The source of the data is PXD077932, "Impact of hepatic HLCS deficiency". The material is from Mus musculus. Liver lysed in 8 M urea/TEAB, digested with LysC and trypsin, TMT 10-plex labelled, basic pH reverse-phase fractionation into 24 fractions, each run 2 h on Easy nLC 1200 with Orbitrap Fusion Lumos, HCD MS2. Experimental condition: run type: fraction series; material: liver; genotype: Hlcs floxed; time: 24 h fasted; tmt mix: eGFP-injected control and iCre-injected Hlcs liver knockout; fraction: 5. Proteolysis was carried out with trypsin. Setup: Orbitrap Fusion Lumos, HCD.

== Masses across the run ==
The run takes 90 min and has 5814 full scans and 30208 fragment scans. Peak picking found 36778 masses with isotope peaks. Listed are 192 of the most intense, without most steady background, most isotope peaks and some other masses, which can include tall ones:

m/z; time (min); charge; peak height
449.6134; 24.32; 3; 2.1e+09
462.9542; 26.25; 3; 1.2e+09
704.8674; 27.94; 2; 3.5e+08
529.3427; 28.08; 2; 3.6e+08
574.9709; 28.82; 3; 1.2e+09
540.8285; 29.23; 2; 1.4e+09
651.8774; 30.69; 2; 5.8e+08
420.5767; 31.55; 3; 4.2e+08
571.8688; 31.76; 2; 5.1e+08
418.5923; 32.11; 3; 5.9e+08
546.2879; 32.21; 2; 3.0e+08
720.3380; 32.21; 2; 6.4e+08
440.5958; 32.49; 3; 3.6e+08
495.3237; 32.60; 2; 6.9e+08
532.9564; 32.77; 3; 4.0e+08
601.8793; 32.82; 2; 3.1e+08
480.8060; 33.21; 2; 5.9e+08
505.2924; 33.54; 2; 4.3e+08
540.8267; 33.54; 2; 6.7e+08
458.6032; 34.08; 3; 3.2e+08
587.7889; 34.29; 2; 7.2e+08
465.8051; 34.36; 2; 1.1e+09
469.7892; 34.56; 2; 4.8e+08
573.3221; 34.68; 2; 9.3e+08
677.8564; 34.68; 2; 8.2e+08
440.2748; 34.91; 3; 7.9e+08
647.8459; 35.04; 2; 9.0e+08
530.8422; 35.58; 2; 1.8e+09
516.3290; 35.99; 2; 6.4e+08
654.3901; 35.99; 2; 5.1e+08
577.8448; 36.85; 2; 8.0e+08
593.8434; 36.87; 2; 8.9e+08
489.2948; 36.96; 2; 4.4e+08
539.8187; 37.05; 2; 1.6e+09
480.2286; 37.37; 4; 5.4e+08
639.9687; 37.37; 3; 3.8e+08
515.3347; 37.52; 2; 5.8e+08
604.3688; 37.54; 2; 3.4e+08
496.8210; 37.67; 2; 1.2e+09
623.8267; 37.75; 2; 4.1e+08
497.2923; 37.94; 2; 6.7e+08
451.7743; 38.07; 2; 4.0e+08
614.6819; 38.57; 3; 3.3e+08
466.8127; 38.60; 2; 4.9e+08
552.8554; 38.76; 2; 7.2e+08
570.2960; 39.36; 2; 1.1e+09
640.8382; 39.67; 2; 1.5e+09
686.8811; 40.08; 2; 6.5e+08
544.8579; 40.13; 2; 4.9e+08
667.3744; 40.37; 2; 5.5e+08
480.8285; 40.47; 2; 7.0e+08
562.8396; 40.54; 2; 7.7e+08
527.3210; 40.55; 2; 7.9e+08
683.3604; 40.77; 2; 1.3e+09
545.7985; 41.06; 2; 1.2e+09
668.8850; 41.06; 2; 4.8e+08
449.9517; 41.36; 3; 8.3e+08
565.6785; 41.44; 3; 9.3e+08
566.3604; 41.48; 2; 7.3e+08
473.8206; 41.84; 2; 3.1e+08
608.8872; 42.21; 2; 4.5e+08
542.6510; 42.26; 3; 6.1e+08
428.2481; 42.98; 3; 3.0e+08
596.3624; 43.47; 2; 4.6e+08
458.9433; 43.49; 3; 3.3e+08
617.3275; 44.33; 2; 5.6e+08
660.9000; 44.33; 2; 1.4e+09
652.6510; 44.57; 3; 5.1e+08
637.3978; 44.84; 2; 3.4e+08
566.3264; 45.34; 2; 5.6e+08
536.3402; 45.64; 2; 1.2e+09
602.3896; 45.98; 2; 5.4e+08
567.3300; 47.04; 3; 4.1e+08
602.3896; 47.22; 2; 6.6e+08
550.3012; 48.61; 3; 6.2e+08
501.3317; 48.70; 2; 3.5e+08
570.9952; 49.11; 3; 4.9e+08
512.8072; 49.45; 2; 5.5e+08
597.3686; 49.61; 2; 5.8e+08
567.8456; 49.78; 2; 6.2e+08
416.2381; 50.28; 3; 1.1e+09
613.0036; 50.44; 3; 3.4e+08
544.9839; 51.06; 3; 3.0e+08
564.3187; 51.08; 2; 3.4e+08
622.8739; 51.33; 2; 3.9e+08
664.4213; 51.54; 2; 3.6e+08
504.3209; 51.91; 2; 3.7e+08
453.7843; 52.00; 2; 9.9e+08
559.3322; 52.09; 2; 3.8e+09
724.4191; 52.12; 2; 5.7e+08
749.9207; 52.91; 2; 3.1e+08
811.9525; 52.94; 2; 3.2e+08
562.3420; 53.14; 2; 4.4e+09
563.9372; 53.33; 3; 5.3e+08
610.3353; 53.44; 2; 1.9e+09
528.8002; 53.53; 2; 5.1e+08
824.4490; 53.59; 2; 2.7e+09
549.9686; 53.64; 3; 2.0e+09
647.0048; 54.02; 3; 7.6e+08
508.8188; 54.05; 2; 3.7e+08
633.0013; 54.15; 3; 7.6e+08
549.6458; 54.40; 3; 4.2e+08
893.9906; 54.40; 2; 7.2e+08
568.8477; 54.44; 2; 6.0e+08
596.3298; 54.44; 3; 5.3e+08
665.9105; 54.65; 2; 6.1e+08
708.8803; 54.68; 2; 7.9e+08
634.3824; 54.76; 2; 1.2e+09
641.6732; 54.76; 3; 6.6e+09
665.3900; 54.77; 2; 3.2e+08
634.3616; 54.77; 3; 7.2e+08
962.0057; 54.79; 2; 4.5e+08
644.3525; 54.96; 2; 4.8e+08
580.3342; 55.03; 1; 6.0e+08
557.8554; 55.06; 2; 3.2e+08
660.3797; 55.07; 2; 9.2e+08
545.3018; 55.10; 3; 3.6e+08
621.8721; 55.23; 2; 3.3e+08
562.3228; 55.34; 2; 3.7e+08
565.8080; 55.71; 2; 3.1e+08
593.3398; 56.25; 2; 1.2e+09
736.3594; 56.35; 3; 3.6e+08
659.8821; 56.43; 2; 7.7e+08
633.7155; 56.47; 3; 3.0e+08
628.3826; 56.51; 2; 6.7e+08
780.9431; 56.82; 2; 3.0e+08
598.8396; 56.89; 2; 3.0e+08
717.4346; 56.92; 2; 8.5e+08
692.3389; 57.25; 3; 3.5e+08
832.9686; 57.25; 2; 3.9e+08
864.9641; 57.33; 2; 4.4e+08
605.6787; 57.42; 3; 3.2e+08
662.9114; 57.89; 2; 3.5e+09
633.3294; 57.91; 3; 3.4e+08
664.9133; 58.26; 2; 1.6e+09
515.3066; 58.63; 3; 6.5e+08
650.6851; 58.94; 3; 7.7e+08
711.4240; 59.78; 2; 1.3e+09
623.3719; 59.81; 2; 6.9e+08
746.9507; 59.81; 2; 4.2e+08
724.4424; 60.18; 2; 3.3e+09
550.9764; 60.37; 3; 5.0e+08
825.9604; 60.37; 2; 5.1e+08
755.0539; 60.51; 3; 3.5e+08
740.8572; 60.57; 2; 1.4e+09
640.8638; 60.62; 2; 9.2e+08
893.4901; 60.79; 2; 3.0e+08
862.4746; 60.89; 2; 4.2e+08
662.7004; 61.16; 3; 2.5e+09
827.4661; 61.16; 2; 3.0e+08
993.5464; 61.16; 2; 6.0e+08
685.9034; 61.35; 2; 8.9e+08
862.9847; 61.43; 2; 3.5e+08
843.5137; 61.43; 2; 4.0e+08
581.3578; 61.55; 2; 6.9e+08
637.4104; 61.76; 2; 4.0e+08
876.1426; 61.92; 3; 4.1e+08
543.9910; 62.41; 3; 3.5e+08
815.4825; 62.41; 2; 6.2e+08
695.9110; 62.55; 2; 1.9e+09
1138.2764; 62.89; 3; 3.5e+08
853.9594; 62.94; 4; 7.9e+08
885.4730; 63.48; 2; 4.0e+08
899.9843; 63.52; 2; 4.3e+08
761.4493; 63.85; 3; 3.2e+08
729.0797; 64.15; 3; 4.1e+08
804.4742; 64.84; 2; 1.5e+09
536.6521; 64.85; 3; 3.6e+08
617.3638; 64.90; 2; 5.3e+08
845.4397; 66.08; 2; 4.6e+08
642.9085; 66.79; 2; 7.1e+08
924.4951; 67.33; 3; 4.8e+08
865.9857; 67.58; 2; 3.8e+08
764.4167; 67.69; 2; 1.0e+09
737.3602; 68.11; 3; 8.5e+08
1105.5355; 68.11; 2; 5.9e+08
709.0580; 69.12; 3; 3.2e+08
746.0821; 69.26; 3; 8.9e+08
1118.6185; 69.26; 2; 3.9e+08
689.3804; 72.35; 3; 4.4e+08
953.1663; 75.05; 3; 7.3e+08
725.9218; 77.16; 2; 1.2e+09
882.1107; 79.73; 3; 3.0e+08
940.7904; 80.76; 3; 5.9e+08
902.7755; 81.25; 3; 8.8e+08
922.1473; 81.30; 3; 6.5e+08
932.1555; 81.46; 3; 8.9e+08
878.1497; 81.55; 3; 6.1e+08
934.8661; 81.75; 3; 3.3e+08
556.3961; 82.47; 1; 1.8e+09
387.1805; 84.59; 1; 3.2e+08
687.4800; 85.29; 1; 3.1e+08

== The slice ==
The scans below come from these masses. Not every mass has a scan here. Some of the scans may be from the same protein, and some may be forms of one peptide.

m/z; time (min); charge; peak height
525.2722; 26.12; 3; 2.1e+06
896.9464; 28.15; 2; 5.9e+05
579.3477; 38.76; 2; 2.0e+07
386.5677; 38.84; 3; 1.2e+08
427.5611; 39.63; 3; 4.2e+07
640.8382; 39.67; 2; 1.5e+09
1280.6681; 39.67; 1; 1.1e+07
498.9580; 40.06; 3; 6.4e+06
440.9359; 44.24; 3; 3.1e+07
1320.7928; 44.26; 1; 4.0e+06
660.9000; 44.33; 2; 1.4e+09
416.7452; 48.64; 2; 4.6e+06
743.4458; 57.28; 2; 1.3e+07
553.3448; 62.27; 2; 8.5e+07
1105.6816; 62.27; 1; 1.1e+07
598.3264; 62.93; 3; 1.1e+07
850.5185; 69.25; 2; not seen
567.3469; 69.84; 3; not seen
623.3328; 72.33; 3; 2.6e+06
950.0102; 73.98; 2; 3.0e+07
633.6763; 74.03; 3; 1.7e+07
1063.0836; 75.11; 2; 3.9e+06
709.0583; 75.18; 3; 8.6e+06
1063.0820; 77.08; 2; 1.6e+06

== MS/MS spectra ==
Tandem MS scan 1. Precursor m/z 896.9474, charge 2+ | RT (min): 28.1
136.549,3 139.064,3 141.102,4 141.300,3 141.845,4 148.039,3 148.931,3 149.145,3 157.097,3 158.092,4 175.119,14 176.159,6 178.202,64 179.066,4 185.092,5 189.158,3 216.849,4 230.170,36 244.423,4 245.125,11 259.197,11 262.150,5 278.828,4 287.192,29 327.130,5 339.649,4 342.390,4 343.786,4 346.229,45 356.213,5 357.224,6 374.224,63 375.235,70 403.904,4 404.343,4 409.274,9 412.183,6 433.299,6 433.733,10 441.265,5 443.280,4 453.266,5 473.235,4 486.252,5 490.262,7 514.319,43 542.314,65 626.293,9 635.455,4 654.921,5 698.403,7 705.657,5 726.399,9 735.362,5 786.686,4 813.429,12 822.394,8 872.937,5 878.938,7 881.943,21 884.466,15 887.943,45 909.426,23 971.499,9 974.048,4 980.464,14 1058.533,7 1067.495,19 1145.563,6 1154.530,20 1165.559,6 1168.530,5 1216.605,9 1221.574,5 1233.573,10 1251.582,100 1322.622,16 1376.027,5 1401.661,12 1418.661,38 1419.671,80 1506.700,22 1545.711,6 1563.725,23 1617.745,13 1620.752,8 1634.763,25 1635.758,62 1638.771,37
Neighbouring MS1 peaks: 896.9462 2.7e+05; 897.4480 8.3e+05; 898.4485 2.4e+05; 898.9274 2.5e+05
Best match: (+229.16)-GSPAPSSASSSASDLSR (0.99)
Source protein: COP9 signalosome complex subunit 1 (Gps1, G3UXW9)
Fragment ions: SP-CO internal = 157.097, y1-NH3 = 158.092, y1 = 175.119, SP internal = 185.092, whole tag = 230.170, y2-NH3 = 245.125, a1 = 259.197, y2 = 262.150, b1 = 287.192, a2 = 346.229, b2-H2O = 356.213, y3-H2O = 357.224, b2 = 374.224, y3 = 375.235, a3 = 443.280, b3-H2O = 453.266, y4-NH3 = 473.235, y4 = 490.262, a4 = 514.319, b4 = 542.314, y13 2+ = 626.293, a6 = 698.403, b6 = 726.399, y7 = 735.362, b7 = 813.429, y8 = 822.394, b8 = 884.466, precursor-H2O 2+ = 887.943, y9 = 909.426, b9 = 971.499, y10 = 980.464, b10 = 1058.533, y11 = 1067.495, b11 = 1145.563, y12 = 1154.530, b12 = 1216.605, y13-H2O = 1233.573, y13 = 1251.582, y14 = 1322.622, y15-H2O = 1401.661, b14 = 1418.661, y15 = 1419.671, y16 = 1506.700

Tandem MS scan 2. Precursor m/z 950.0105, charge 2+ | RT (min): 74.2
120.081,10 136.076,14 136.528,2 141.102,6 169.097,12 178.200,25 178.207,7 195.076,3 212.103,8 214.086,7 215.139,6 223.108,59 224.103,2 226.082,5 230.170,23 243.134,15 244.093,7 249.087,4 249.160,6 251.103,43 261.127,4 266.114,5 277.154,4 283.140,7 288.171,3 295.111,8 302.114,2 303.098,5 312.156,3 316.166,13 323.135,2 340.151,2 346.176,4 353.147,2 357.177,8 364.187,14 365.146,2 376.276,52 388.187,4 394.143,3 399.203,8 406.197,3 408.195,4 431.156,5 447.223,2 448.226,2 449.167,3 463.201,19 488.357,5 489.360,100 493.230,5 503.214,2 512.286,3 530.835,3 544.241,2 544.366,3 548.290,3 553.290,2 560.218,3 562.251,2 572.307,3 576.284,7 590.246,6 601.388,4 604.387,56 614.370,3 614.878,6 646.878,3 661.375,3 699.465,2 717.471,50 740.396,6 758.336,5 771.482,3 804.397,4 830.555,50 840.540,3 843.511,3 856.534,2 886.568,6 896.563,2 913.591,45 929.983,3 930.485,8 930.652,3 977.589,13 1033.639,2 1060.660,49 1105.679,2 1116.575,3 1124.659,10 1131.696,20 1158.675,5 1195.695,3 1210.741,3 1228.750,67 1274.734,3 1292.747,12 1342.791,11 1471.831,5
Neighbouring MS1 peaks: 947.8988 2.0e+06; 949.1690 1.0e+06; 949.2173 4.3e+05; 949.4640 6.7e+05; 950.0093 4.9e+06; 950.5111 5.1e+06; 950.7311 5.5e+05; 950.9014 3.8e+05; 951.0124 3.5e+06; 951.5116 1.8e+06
Best match: SYLENPAFM(+15.99)LLDLK(+229.16) (0.99)
Source protein: Lipoamide acyltransferase component of branched-chain alpha-keto acid dehydrogenase complex, mitochondrial (Dbt, P53395)
Fragment ions: Imm-F = 120.081, Imm-Y = 136.076, PA-CO internal = 141.102, PA internal = 169.097, NP internal = 212.103, LE-CO internal = 215.139, a2 = 223.108, EN-H2O internal = 226.082, whole tag = 230.170, LE internal = 243.134, EN internal = 244.093, YL-CO internal = 249.160, b2 = 251.103, M(+15.99)L internal = 261.127, YL internal = 277.154, NPA internal = 283.140, FM(+15.99) internal = 295.111, PAF internal = 316.166, b3-H2O = 346.176, LEN internal = 357.177, b3 = 364.187, y1 = 376.276, YLE-H2O internal = 388.187, YLE internal = 406.197, FM(+15.99)L internal = 408.195, PAFM(+15.99) internal = 463.201, y2 = 489.360, b4 = 493.230, PAFM(+15.99)L internal = 576.284, b5-NH3 = 590.246, y3 = 604.387, y9-CH4SO 2+ = 614.878, y9 2+ = 646.878, y4-H2O = 699.465, y4 = 717.471, b7-NH3 = 758.336, y5 = 830.555, y6-CH4SO = 913.591, y6 = 977.589, y7-CH4SO = 1060.660, y7 = 1124.659, y8-CH4SO = 1131.696, y8 = 1195.695, y9-CH4SO = 1228.750, y9-H2O = 1274.734, y9 = 1292.747, y10-CH4SO = 1342.791, y11-CH4SO = 1471.831

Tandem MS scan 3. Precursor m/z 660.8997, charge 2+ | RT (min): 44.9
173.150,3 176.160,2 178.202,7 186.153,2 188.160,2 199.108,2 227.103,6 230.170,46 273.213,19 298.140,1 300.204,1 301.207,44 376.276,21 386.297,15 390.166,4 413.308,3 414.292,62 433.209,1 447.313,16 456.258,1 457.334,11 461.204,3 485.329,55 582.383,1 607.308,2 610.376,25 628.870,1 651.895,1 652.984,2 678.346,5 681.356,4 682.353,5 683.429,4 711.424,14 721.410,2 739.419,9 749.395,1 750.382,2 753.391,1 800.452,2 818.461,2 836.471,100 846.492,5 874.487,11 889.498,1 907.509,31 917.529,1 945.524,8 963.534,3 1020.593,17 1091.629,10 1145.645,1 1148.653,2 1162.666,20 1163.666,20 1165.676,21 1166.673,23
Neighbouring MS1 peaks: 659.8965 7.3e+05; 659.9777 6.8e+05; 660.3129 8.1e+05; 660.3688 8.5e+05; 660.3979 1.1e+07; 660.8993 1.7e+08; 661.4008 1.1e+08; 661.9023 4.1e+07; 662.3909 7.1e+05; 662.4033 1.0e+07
Best match: (+229.16)-ALAPEYAK(+229.16) (0.99)
Source protein: Protein disulfide-isomerase (P4hb, P09103)
Fragment ions: PE-CO internal = 199.108, PE internal = 227.103, whole tag = 230.170, a1 = 273.213, APE internal = 298.140, b1 = 301.207, y1 = 376.276, a2 = 386.297, PEY internal = 390.166, b2 = 414.292, y2 = 447.313, a3 = 457.334, APEY internal = 461.204, b3 = 485.329, b4 = 582.383, y3 = 610.376, precursor-H2O 2+ = 651.895, a5 = 683.429, b5 = 711.424, y4-H2O = 721.410, y4 = 739.419, y5-H2O = 818.461, y5 = 836.471, a6 = 846.492, b6 = 874.487, y6-H2O = 889.498, y6 = 907.509, a7 = 917.529, b7 = 945.524, y7 = 1020.593

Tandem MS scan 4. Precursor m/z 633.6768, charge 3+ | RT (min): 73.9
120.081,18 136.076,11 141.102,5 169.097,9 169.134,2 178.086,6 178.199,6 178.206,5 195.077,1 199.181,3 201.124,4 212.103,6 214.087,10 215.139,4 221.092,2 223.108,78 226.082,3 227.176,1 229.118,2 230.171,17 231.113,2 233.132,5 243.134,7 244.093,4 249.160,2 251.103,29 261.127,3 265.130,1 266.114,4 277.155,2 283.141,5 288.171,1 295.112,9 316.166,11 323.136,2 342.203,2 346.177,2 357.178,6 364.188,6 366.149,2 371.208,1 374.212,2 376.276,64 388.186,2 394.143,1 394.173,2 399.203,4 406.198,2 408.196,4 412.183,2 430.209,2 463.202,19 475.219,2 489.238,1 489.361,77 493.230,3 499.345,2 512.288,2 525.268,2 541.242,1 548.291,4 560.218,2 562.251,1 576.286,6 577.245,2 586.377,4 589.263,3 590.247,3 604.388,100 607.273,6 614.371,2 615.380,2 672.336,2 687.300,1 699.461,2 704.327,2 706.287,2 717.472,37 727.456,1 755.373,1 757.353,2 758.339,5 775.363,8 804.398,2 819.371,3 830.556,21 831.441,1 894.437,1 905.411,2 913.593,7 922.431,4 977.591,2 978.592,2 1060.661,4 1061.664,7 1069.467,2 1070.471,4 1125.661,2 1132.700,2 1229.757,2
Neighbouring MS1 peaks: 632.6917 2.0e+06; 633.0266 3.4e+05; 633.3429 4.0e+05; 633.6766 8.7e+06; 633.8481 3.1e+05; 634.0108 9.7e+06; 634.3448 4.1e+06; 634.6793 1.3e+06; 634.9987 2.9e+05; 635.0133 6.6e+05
Same neutral mass as scan 2, at another charge and at about the same time. The peaks in common include scan 2's b3, b4, y1, y2, y3, y4, y5 and y6.
Best match: SYLENPAFM(+15.99)LLDLK(+229.16) (0.99)
Source protein: Lipoamide acyltransferase component of branched-chain alpha-keto acid dehydrogenase complex, mitochondrial (Dbt, P53395)
Fragment ions: Imm-F = 120.081, Imm-Y = 136.076, PA-CO internal = 141.102, PA internal = 169.097, LL-CO internal = 199.181, LD-CO internal = 201.124, NP internal = 212.103, LE-CO internal = 215.139, a2 = 223.108, EN-H2O internal = 226.082, LL internal = 227.176, LD internal = 229.118, whole tag = 230.171, M(+15.99)L-CO internal = 233.132, LE internal = 243.134, EN internal = 244.093, YL-CO internal = 249.160, b2 = 251.103, M(+15.99)L internal = 261.127, YL internal = 277.155, NPA internal = 283.141, FM(+15.99) internal = 295.112, PAF internal = 316.166, LLD internal = 342.203, b3-H2O = 346.177, LEN internal = 357.178, b3 = 364.188, AFM(+15.99) internal = 366.149, M(+15.99)LL internal = 374.212, y1 = 376.276, YLE-H2O internal = 388.186, YLE internal = 406.198, FM(+15.99)L internal = 408.196, ENPA internal = 412.183, NPAF internal = 430.209, PAFM(+15.99) internal = 463.202, b4-H2O = 475.219, M(+15.99)LLD internal = 489.238, y2 = 489.361, b4 = 493.230, PAFM(+15.99)L internal = 576.286, y3-H2O = 586.377, b5-H2O = 589.263, b5-NH3 = 590.247, y3 = 604.388, b5 = 607.273, b6-NH3 = 687.300, y4-H2O = 699.461, b6 = 704.327, y4 = 717.472, b7-H2O = 757.353, b7-NH3 = 758.339, b7 = 775.363, y5 = 830.556, a8 = 894.437, b8-NH3 = 905.411, y6-CH4SO = 913.593, b8 = 922.431, y6 = 977.591, y6 iso1 = 978.592, y7-CH4SO = 1060.661, b9 = 1069.467

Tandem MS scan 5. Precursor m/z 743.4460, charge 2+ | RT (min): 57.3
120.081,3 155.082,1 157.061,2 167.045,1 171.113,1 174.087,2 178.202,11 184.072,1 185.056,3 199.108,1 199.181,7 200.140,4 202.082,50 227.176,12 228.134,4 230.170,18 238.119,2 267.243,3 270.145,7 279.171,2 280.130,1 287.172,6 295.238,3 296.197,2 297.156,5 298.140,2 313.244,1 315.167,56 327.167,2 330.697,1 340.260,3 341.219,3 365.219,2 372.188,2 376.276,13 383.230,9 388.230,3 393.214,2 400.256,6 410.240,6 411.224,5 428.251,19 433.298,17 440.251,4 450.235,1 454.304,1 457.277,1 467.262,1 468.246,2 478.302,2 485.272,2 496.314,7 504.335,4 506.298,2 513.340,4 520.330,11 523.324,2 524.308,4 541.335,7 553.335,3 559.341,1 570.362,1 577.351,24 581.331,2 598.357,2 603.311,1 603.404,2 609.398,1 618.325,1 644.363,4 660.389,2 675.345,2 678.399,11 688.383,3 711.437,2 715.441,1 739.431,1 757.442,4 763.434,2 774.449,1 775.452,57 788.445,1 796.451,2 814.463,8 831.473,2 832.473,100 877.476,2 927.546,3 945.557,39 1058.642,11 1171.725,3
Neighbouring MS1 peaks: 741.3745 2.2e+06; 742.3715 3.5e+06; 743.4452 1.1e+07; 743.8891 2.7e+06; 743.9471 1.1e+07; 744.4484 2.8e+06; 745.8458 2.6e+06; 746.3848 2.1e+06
Best match: SNILLLGPTGSGK(+229.16) (0.99)
Source protein: ATP-dependent clpX-like chaperone, mitochondrial (Clpx, Q9JHS4)
Fragment ions: GP internal = 155.082, LG internal = 171.113, a2 = 174.087, b2-H2O = 184.072, b2-NH3 = 185.056, PT internal = 199.108, IL-CO internal = 199.181, NI-CO internal = 200.140, b2 = 202.082, IL internal = 227.176, NI internal = 228.134, whole tag = 230.170, a3 = 287.172, b3-H2O = 297.156, b3-NH3 = 298.140, b3 = 315.167, ILL internal = 340.260, NIL internal = 341.219, y1 = 376.276, y6 2+ = 388.230, a4 = 400.256, b4-H2O = 410.240, b4-NH3 = 411.224, b4 = 428.251, y2 = 433.298, NILL internal = 454.304, a5 = 513.340, y3 = 520.330, b5-H2O = 523.324, b5-NH3 = 524.308, b5 = 541.335, y4-H2O = 559.341, y4 = 577.351, y5-H2O = 660.389, y5 = 678.399, b7 = 711.437, y6-H2O = 757.442, y6 = 775.452, y7-H2O = 814.463, y7 = 832.473, y8-H2O = 927.546, y8 = 945.557, y9 = 1058.642, y10 = 1171.725

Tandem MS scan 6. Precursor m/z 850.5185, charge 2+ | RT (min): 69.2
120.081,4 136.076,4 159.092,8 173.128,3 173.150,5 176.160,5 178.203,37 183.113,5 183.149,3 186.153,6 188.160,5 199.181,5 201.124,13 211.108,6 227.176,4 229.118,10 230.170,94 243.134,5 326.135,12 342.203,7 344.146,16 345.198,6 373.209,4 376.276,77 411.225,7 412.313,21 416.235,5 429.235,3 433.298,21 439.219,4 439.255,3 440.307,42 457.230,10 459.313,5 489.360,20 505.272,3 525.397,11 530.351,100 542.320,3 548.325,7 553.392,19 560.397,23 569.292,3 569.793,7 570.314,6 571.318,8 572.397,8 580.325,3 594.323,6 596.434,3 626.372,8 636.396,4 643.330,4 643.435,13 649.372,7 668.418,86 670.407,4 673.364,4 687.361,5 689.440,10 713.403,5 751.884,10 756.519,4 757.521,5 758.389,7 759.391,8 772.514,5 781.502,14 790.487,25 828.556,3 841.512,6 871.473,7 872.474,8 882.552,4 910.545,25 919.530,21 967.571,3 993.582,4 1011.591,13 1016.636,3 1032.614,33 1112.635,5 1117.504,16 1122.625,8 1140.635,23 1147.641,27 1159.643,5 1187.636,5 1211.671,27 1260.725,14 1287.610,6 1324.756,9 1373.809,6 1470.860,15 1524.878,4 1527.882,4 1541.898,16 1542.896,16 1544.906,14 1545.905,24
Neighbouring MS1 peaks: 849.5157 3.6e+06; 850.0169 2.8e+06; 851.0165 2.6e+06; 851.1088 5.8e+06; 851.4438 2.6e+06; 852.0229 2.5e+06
Best match: (+229.16)-PLIDIETEALK(+229.16) (0.99)
Source protein: Lipoamide acyltransferase component of branched-chain alpha-keto acid dehydrogenase complex, mitochondrial (Dbt, P53395)
Fragment ions: LI-CO internal = 199.181, ID-CO internal = 201.124, LI internal = 227.176, ID internal = 229.118, whole tag = 230.170, IE internal = 243.134, LID internal = 342.203, y1 = 376.276, a2 = 412.313, b2 = 440.307, y2 = 489.360, a3 = 525.397, b3 = 553.392, y3 = 560.397, b4 = 668.418, y4 = 689.440, b5 = 781.502, y5 = 790.487, precursor-H2O 2+ = 841.512, a6 = 882.552, b6 = 910.545, y6 = 919.530, b7-H2O = 993.582, b7 = 1011.591, y7 = 1032.614, a8 = 1112.635, b8-H2O = 1122.625, b8 = 1140.635, y8 = 1147.641, b9 = 1211.671, y9 = 1260.725, b10 = 1324.756, y10 = 1373.809

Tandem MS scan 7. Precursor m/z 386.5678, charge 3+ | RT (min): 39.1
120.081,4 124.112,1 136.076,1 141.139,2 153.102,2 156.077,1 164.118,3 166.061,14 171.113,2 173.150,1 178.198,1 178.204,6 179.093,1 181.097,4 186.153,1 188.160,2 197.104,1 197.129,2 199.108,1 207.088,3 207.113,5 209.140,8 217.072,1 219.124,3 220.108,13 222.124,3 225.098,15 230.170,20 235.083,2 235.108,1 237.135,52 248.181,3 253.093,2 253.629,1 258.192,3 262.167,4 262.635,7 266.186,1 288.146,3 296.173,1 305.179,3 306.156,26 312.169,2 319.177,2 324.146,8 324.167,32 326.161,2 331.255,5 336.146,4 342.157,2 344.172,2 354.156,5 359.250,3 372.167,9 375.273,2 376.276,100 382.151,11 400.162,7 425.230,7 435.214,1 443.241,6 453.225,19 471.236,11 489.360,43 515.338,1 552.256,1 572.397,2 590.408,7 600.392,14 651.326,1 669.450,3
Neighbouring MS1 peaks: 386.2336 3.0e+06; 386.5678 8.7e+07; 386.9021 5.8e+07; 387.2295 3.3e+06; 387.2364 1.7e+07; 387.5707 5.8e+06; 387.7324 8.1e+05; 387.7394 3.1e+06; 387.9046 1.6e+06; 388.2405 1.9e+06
Best match: VHSFPTLK(+229.16) (0.99)
Source protein: Protein disulfide-isomerase (P4hb, P09103)
Fragment ions: Imm-F = 120.081, PT-CO internal = 171.113, PT-H2O internal = 181.097, HS-CO internal = 197.104, PT internal = 199.108, HS-H2O internal = 207.088, SF-CO internal = 207.113, a2 = 209.140, b2-H2O = 219.124, HS internal = 225.098, whole tag = 230.170, SF internal = 235.108, b2 = 237.135, a3 = 296.173, b3-H2O = 306.156, b3 = 324.167, HSF-H2O internal = 354.156, y1-NH3 = 359.250, HSF internal = 372.167, y1 = 376.276, a4 = 443.241, b4-H2O = 453.225, b4 = 471.236, y2 = 489.360, y3-H2O = 572.397, y3 = 590.408, b6-H2O = 651.326, y4-H2O = 669.450

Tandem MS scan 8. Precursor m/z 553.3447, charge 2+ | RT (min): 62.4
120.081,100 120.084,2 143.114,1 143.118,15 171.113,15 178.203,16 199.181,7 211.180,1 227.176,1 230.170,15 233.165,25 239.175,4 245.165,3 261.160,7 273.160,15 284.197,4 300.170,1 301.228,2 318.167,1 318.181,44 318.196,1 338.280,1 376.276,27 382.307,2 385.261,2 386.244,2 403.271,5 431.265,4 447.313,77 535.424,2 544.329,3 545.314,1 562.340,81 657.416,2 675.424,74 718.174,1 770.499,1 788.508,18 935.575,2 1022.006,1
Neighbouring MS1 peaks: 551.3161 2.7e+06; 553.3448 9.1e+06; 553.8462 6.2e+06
Best match: GLFIIDAK(+229.16) (0.99)
Source protein: Peroxiredoxin-2 (Prdx2, Q61171)
Fragment ions: Imm-F = 120.081, a2 = 143.118, b2 = 171.113, II-CO internal = 199.181, II internal = 227.176, whole tag = 230.170, LF-CO internal = 233.165, LF internal = 261.160, b3-H2O = 300.170, b3 = 318.181, y1 = 376.276, y5-NH3 2+ = 386.244, a4 = 403.271, b4 = 431.265, y2 = 447.313, y3-H2O = 544.329, y3-NH3 = 545.314, y3 = 562.340, y4-H2O = 657.416, y4 = 675.424, y5-H2O = 770.499, y5 = 788.508, y6 = 935.575

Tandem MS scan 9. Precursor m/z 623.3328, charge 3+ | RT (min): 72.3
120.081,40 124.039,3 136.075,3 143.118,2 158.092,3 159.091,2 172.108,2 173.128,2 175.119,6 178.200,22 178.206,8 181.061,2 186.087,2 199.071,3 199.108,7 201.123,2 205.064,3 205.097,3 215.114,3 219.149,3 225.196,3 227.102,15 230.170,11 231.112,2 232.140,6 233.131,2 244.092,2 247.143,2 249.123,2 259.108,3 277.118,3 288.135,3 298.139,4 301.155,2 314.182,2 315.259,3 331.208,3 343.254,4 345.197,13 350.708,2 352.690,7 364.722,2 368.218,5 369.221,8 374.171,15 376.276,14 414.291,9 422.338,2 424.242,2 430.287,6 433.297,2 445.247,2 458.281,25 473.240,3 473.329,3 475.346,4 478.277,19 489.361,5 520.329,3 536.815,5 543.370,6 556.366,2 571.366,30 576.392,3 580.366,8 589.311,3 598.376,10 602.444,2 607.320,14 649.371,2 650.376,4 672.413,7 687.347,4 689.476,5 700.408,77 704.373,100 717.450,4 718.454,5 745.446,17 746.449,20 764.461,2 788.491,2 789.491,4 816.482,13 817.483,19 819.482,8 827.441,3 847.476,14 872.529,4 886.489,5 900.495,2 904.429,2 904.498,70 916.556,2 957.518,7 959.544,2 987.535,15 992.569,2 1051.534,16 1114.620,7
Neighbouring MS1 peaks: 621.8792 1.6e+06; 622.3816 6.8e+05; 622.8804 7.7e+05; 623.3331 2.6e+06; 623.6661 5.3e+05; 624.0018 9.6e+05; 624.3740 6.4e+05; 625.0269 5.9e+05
Best match: (+229.16)-DLIEFGM(+15.99)IPEFVGR (0.99)
Source protein: ATP-dependent clpX-like chaperone, mitochondrial (Clpx, Q9JHS4)
Fragment ions: Imm-F = 120.081, y1-NH3 = 158.092, y1 = 175.119, PE-CO internal = 199.108, GM(+15.99) internal = 205.064, FG internal = 205.097, y2-NH3 = 215.114, FV-CO internal = 219.149, PE internal = 227.102, whole tag = 230.170, y2 = 232.140, FV internal = 247.143, EF-CO internal = 249.123, EF-H2O internal = 259.108, EF internal = 277.118, y3-NH3 = 314.182, y3 = 331.208, b1 = 345.197, y6 2+ = 352.690, PEF internal = 374.171, a2 = 430.287, b2 = 458.281, PEFV internal = 473.240, y4 = 478.277, a3 = 543.370, b3 = 571.366, y5-H2O = 589.311, y5 = 607.320, a4 = 672.413, y6-NH3 = 687.347, b4 = 700.408, y6 = 704.373, a5 = 819.482, b5 = 847.476, b6-H2O = 886.489, y8-CH4SO = 900.495, b6 = 904.498, y9-CH4SO = 957.518, b7-CH4SO = 987.535, b7 = 1051.534

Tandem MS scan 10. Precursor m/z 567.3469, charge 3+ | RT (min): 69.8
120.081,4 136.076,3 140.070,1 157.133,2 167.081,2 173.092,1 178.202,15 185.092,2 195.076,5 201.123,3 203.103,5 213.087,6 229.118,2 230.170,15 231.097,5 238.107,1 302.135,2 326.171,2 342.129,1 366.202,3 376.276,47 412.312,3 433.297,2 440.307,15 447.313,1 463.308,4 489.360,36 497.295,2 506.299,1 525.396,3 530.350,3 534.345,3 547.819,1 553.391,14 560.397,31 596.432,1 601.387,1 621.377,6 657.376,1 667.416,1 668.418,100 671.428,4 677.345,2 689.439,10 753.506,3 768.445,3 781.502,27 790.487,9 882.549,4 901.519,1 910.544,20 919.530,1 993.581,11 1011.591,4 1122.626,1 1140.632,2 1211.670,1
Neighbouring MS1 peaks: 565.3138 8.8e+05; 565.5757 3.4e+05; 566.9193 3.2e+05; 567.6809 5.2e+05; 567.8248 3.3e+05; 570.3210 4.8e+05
The same neutral mass as scan 6, at another charge. Recurring here: scan 6's b8, b9, y1, y2, y3, y4, y5 and y6.
Best match: (+229.16)-PLIDIETEALK(+229.16) (0.99)
Source protein: Lipoamide acyltransferase component of branched-chain alpha-keto acid dehydrogenase complex, mitochondrial (Dbt, P53395)
Fragment ions: ID-CO internal = 201.123, ET-CO internal = 203.103, ET-H2O internal = 213.087, ID internal = 229.118, whole tag = 230.170, ET internal = 231.097, TEA internal = 302.135, y1 = 376.276, a2 = 412.312, b2 = 440.307, y2 = 489.360, a3 = 525.396, b3 = 553.391, y3 = 560.397, b4 = 668.418, y4-H2O = 671.428, y4 = 689.439, a5 = 753.506, b5 = 781.502, y5 = 790.487, a6 = 882.549, y6-H2O = 901.519, b6 = 910.544, y6 = 919.530, b7-H2O = 993.581, b7 = 1011.591, b8-H2O = 1122.626, b8 = 1140.632, b9 = 1211.670

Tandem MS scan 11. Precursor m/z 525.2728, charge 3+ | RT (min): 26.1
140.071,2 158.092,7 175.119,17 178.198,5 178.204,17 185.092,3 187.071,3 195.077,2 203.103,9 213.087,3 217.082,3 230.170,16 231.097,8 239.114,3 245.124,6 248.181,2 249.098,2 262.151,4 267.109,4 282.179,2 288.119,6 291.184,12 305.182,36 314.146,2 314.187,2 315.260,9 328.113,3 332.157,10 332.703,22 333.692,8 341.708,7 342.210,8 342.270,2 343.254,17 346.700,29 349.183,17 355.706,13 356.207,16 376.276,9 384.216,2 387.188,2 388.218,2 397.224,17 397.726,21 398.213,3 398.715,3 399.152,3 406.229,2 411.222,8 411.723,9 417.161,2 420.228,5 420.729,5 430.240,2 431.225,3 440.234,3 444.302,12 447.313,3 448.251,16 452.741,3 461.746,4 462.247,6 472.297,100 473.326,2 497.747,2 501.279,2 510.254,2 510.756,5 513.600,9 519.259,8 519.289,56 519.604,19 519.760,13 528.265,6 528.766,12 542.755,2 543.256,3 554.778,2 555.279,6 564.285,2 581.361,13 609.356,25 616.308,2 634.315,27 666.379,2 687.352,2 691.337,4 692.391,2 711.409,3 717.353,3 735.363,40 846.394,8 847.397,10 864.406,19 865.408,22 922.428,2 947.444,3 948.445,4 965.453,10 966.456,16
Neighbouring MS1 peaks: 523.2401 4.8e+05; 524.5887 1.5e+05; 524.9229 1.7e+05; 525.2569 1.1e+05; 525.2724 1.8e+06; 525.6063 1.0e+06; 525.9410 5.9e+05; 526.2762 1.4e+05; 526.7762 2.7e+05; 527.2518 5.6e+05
Best match: (+229.16)-IEHTETDAVSSR (0.99)
Source protein: Mechanosensitive cation channel TMEM63B (Tmem63b, Q3TWI9)
Fragment ions: y1-NH3 = 158.092, y1 = 175.119, DA internal = 187.071, TE-CO internal = 203.103, TE-H2O internal = 213.087, TD internal = 217.082, whole tag = 230.170, TE internal = 231.097, HT internal = 239.114, y2-NH3 = 245.124, EH-H2O internal = 249.098, y2 = 262.151, EH internal = 267.109, TDA internal = 288.119, b3 2+ = 305.182, a1 = 315.260, y3-NH3 = 332.157, b1 = 343.254, b4-H2O 2+ = 346.700, y3 = 349.183, b4 2+ = 355.706, TDAV internal = 387.188, b5-H2O 2+ = 411.222, ETDA internal = 417.161, b5 2+ = 420.228, y4-H2O = 430.240, y4-NH3 = 431.225, a2 = 444.302, y4 = 448.251, b6-H2O 2+ = 461.746, b2 = 472.297, y5-H2O = 501.279, y5 = 519.289, b7 2+ = 528.265, y10-H2O 2+ = 542.755, b8-H2O 2+ = 554.778, a3 = 581.361, b3 = 609.356, y6-H2O = 616.308, y6 = 634.315, b11-H2O 2+ = 691.337, b4-H2O = 692.391, y7-H2O = 717.353, y7 = 735.363, y8-H2O = 846.394, y8 = 864.406, y9-H2O = 947.444, y9 = 965.453

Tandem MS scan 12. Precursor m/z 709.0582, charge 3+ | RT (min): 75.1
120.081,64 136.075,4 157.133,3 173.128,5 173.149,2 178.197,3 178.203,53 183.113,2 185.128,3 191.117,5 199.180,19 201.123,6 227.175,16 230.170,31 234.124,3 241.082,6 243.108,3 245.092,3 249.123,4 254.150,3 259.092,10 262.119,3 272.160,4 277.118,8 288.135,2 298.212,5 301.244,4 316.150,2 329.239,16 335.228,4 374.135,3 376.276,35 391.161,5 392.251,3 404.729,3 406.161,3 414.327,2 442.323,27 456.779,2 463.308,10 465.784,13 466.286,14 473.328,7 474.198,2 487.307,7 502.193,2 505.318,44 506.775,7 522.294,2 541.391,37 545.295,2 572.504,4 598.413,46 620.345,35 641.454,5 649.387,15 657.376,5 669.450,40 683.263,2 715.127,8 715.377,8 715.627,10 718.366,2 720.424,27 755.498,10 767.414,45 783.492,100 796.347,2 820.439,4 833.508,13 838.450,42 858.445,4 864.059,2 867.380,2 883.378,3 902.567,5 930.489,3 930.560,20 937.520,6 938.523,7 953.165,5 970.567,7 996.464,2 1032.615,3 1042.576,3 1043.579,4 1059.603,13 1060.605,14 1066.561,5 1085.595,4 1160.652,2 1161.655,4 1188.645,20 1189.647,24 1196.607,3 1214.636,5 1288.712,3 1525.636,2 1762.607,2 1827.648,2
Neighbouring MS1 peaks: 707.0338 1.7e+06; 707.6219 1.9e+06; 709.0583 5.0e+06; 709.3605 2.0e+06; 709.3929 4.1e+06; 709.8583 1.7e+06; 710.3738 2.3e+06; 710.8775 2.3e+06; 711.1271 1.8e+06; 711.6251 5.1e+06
Best match: (+229.16)-VLVGANFEEVAFDEK(+229.16) (0.99)
Source protein: Protein disulfide-isomerase (P4hb, P09103)
Fragment ions: Imm-F = 120.081, whole tag = 230.170, NF-CO internal = 234.124, EE-H2O internal = 241.082, GAN internal = 243.108, FE-CO internal = 249.123, EE internal = 259.092, NF internal = 262.119, FE internal = 277.118, a1 = 301.244, b1 = 329.239, y1 = 376.276, NFE internal = 391.161, FEE internal = 406.161, a2 = 414.327, b2 = 442.323, y2-H2O = 487.307, y2 = 505.318, b3 = 541.391, b4 = 598.413, y3 = 620.345, a5 = 641.454, b5 = 669.450, a6 = 755.498, y4 = 767.414, b6 = 783.492, y5-H2O = 820.439, y5 = 838.450, a7 = 902.567, b7 = 930.560, y6 = 937.520, b8-NH3 = 1042.576, b8 = 1059.603, b8 iso1 = 1060.605, y7 = 1066.561, a9 = 1160.652, b9 = 1188.645, b9 iso1 = 1189.647

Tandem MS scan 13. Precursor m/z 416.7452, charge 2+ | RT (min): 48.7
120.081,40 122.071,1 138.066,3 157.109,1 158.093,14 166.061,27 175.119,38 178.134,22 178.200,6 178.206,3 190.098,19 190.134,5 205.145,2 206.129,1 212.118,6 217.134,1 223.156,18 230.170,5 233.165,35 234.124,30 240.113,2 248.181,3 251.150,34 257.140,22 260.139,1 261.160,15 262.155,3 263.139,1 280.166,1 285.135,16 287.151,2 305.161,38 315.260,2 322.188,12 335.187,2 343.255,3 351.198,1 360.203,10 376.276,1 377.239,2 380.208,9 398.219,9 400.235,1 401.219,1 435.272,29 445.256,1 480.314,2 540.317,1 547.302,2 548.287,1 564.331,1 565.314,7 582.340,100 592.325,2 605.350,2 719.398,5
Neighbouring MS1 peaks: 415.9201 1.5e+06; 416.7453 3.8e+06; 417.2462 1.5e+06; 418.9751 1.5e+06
Best match: not identified

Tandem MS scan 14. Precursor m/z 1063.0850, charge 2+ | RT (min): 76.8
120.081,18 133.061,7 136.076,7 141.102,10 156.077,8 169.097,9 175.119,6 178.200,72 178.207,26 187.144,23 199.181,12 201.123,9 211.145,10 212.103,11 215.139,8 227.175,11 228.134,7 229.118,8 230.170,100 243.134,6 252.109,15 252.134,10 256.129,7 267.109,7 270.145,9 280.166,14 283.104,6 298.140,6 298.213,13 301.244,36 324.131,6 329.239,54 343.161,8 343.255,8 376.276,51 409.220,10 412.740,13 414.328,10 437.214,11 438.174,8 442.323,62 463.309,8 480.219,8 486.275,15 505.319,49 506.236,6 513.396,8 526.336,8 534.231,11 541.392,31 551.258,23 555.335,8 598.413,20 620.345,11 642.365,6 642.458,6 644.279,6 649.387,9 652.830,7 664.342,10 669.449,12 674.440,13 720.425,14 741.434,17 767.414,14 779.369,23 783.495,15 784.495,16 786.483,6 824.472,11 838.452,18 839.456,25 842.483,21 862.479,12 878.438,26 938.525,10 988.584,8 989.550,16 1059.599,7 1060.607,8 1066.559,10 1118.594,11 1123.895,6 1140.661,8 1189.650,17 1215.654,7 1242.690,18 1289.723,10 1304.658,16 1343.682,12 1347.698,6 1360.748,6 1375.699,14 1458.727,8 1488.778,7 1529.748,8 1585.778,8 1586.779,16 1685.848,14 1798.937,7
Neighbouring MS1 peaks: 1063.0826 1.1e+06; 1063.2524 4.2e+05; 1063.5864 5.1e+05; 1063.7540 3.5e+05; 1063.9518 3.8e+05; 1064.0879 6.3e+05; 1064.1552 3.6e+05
The same neutral mass as scan 12, in a different charge state, but 2 min later. Recurring here: that scan's b6, b8, y1, y2, y3, y4, y5 and y7.
Best match: (+229.16)-VLVGANFEEVAFDEK(+229.16) (0.99)
Source protein: Protein disulfide-isomerase (P4hb, P09103)
Fragment ions: Imm-F = 120.081, VGA internal = 228.134, whole tag = 230.170, a1 = 301.244, b1 = 329.239, y1 = 376.276, a2 = 414.328, b2 = 442.323, y2 = 505.319, a3 = 513.396, b3 = 541.392, b4 = 598.413, y3 = 620.345, b5 = 669.449, y4 = 767.414, b6 = 783.495, y5 = 838.452, b8 = 1059.599, b8 iso1 = 1060.607, y7 = 1066.559

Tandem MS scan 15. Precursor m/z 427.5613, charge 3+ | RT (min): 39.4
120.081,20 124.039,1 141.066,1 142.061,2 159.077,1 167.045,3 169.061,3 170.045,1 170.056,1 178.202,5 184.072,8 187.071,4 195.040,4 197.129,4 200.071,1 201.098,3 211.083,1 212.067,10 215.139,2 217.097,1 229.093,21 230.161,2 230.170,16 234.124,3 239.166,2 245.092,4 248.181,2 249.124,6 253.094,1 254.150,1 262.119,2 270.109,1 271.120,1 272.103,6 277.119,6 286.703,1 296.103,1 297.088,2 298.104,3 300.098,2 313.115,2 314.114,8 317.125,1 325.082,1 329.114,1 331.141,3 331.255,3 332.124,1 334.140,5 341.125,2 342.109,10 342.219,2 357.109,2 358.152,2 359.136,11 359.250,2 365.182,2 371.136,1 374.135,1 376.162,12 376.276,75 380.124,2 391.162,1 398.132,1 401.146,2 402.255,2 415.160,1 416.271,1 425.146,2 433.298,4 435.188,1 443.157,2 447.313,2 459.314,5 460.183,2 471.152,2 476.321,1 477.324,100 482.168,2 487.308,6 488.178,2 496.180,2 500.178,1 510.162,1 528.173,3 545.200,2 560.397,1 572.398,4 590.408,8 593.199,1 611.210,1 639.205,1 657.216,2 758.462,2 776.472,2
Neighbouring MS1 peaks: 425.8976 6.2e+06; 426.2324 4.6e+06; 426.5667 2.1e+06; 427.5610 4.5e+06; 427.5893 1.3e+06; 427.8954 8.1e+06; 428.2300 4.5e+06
Best match: NNFEGEITK(+229.16) (0.99)
Source protein: Protein disulfide-isomerase (P4hb, P09103)
Fragment ions: Imm-F = 120.081, EG-CO internal = 159.077, EG-H2O internal = 169.061, EG internal = 187.071, IT-H2O internal = 197.129, a2 = 201.098, b2-H2O = 211.083, b2-NH3 = 212.067, IT internal = 215.139, b2 = 229.093, y2-H2O 2+ = 230.161, whole tag = 230.170, NF-CO internal = 234.124, y2 2+ = 239.166, FE-CO internal = 249.124, NF internal = 262.119, FE internal = 277.119, y3-H2O 2+ = 286.703, FEG internal = 334.140, b3-H2O = 358.152, b3-NH3 = 359.136, y1-NH3 = 359.250, b3 = 376.162, y1 = 376.276, NFE internal = 391.162, y2-H2O = 459.314, y2 = 477.324, b4-NH3 = 488.178, b5-NH3 = 545.200, y3-H2O = 572.398, y3 = 590.408, y5-H2O = 758.462, y5 = 776.472

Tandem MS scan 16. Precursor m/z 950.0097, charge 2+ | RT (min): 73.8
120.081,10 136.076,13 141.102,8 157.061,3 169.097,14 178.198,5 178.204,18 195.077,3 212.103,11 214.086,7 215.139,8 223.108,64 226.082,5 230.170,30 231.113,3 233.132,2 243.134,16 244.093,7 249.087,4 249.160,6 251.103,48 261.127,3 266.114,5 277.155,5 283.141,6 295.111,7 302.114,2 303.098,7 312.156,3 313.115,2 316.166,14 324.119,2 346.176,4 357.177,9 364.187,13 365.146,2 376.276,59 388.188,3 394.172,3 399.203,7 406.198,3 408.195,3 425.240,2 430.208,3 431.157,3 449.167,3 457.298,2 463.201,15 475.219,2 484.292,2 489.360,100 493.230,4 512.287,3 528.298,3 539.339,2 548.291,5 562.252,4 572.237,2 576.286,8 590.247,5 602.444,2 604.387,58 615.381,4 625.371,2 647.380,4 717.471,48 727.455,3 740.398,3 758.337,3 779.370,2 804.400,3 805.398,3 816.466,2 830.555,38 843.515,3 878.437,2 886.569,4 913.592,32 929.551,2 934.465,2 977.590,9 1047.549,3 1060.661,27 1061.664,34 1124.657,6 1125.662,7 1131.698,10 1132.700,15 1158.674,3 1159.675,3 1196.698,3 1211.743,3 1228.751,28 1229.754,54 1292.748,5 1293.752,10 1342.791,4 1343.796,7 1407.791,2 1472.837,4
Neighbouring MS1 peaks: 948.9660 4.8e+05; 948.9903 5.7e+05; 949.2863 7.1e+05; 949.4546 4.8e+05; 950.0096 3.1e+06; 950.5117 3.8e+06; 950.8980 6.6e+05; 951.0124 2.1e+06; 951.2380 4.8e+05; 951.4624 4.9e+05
Same precursor as scan 2 and at about the same time. Shared peaks include scan 2's y1, y2, y3, y4, y5, y6, y7 and y9.
Best match: SYLENPAFM(+15.99)LLDLK(+229.16) (0.99)
Source protein: Lipoamide acyltransferase component of branched-chain alpha-keto acid dehydrogenase complex, mitochondrial (Dbt, P53395)
Fragment ions: Imm-F = 120.081, Imm-Y = 136.076, PA-CO internal = 141.102, PA internal = 169.097, NP internal = 212.103, LE-CO internal = 215.139, a2 = 223.108, EN-H2O internal = 226.082, whole tag = 230.170, M(+15.99)L-CO internal = 233.132, LE internal = 243.134, EN internal = 244.093, YL-CO internal = 249.160, b2 = 251.103, M(+15.99)L internal = 261.127, YL internal = 277.155, NPA internal = 283.141, FM(+15.99) internal = 295.111, PAF internal = 316.166, b3-H2O = 346.176, LEN internal = 357.177, b3 = 364.187, y1 = 376.276, YLE-H2O internal = 388.188, YLE internal = 406.198, FM(+15.99)L internal = 408.195, NPAF internal = 430.208, PAFM(+15.99) internal = 463.201, b4-H2O = 475.219, y2 = 489.360, b4 = 493.230, PAFM(+15.99)L internal = 576.286, b5-NH3 = 590.247, y3 = 604.387, y4 = 717.471, b7-NH3 = 758.337, y5 = 830.555, y6-CH4SO = 913.592, y6 = 977.590, y7-CH4SO = 1060.661, y7-CH4SO iso1 = 1061.664, y7 = 1124.657, y7 iso1 = 1125.662, y8-CH4SO = 1131.698, y9-CH4SO = 1228.751, y9 = 1292.748, y10-CH4SO = 1342.791

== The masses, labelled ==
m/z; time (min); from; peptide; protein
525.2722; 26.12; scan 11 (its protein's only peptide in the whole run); (+229.16)-IEHTETDAVSSR; Tmem63b (rests on one peptide)
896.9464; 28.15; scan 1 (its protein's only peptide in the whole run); (+229.16)-GSPAPSSASSSASDLSR; Gps1 (rests on one peptide)
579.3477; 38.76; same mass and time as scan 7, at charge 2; VHSFPTLK(+229.16); P4hb
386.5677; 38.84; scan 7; VHSFPTLK(+229.16); P4hb
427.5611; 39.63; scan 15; NNFEGEITK(+229.16); P4hb
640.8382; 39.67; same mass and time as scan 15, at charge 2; NNFEGEITK(+229.16); P4hb
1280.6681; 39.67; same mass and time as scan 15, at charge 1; NNFEGEITK(+229.16); P4hb
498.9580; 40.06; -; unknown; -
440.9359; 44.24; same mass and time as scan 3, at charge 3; (+229.16)-ALAPEYAK(+229.16); P4hb
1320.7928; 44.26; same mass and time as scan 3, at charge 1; (+229.16)-ALAPEYAK(+229.16); P4hb
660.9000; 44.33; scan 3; (+229.16)-ALAPEYAK(+229.16); P4hb
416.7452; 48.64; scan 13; unknown; -
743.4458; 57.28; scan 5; SNILLLGPTGSGK(+229.16); Clpx
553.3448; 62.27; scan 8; GLFIIDAK(+229.16); Prdx2
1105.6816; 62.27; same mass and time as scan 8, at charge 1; GLFIIDAK(+229.16); Prdx2
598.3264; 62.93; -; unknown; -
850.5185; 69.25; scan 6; (+229.16)-PLIDIETEALK(+229.16); Dbt
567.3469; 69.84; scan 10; (+229.16)-PLIDIETEALK(+229.16); Dbt
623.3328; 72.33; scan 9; (+229.16)-DLIEFGM(+15.99)IPEFVGR; Clpx
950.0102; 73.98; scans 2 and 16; SYLENPAFM(+15.99)LLDLK(+229.16); Dbt
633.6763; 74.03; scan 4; SYLENPAFM(+15.99)LLDLK(+229.16); Dbt
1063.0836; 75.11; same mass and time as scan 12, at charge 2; (+229.16)-VLVGANFEEVAFDEK(+229.16); P4hb
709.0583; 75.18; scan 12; (+229.16)-VLVGANFEEVAFDEK(+229.16); P4hb
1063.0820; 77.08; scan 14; (+229.16)-VLVGANFEEVAFDEK(+229.16); P4hb

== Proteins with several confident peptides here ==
- Scans 2, 4, 6, 10 and 16: 2 peptides of Lipoamide acyltransferase component of branched-chain alpha-keto acid dehydrogenase complex, mitochondrial (Dbt, P53395). These scans cover residues 134-144 and 469-482 of its 482 residues.
- Scans 3, 7, 12, 14 and 15: 4 peptides of Protein disulfide-isomerase (P4hb, P09103). These scans cover residues 60-67, 216-224, 373-387 and 439-446 of its 509 residues.
- Scans 5 and 9: 2 peptides of ATP-dependent clpX-like chaperone, mitochondrial (Clpx, Q9JHS4). These scans cover residues 288-300 and 487-500 of its 634 residues.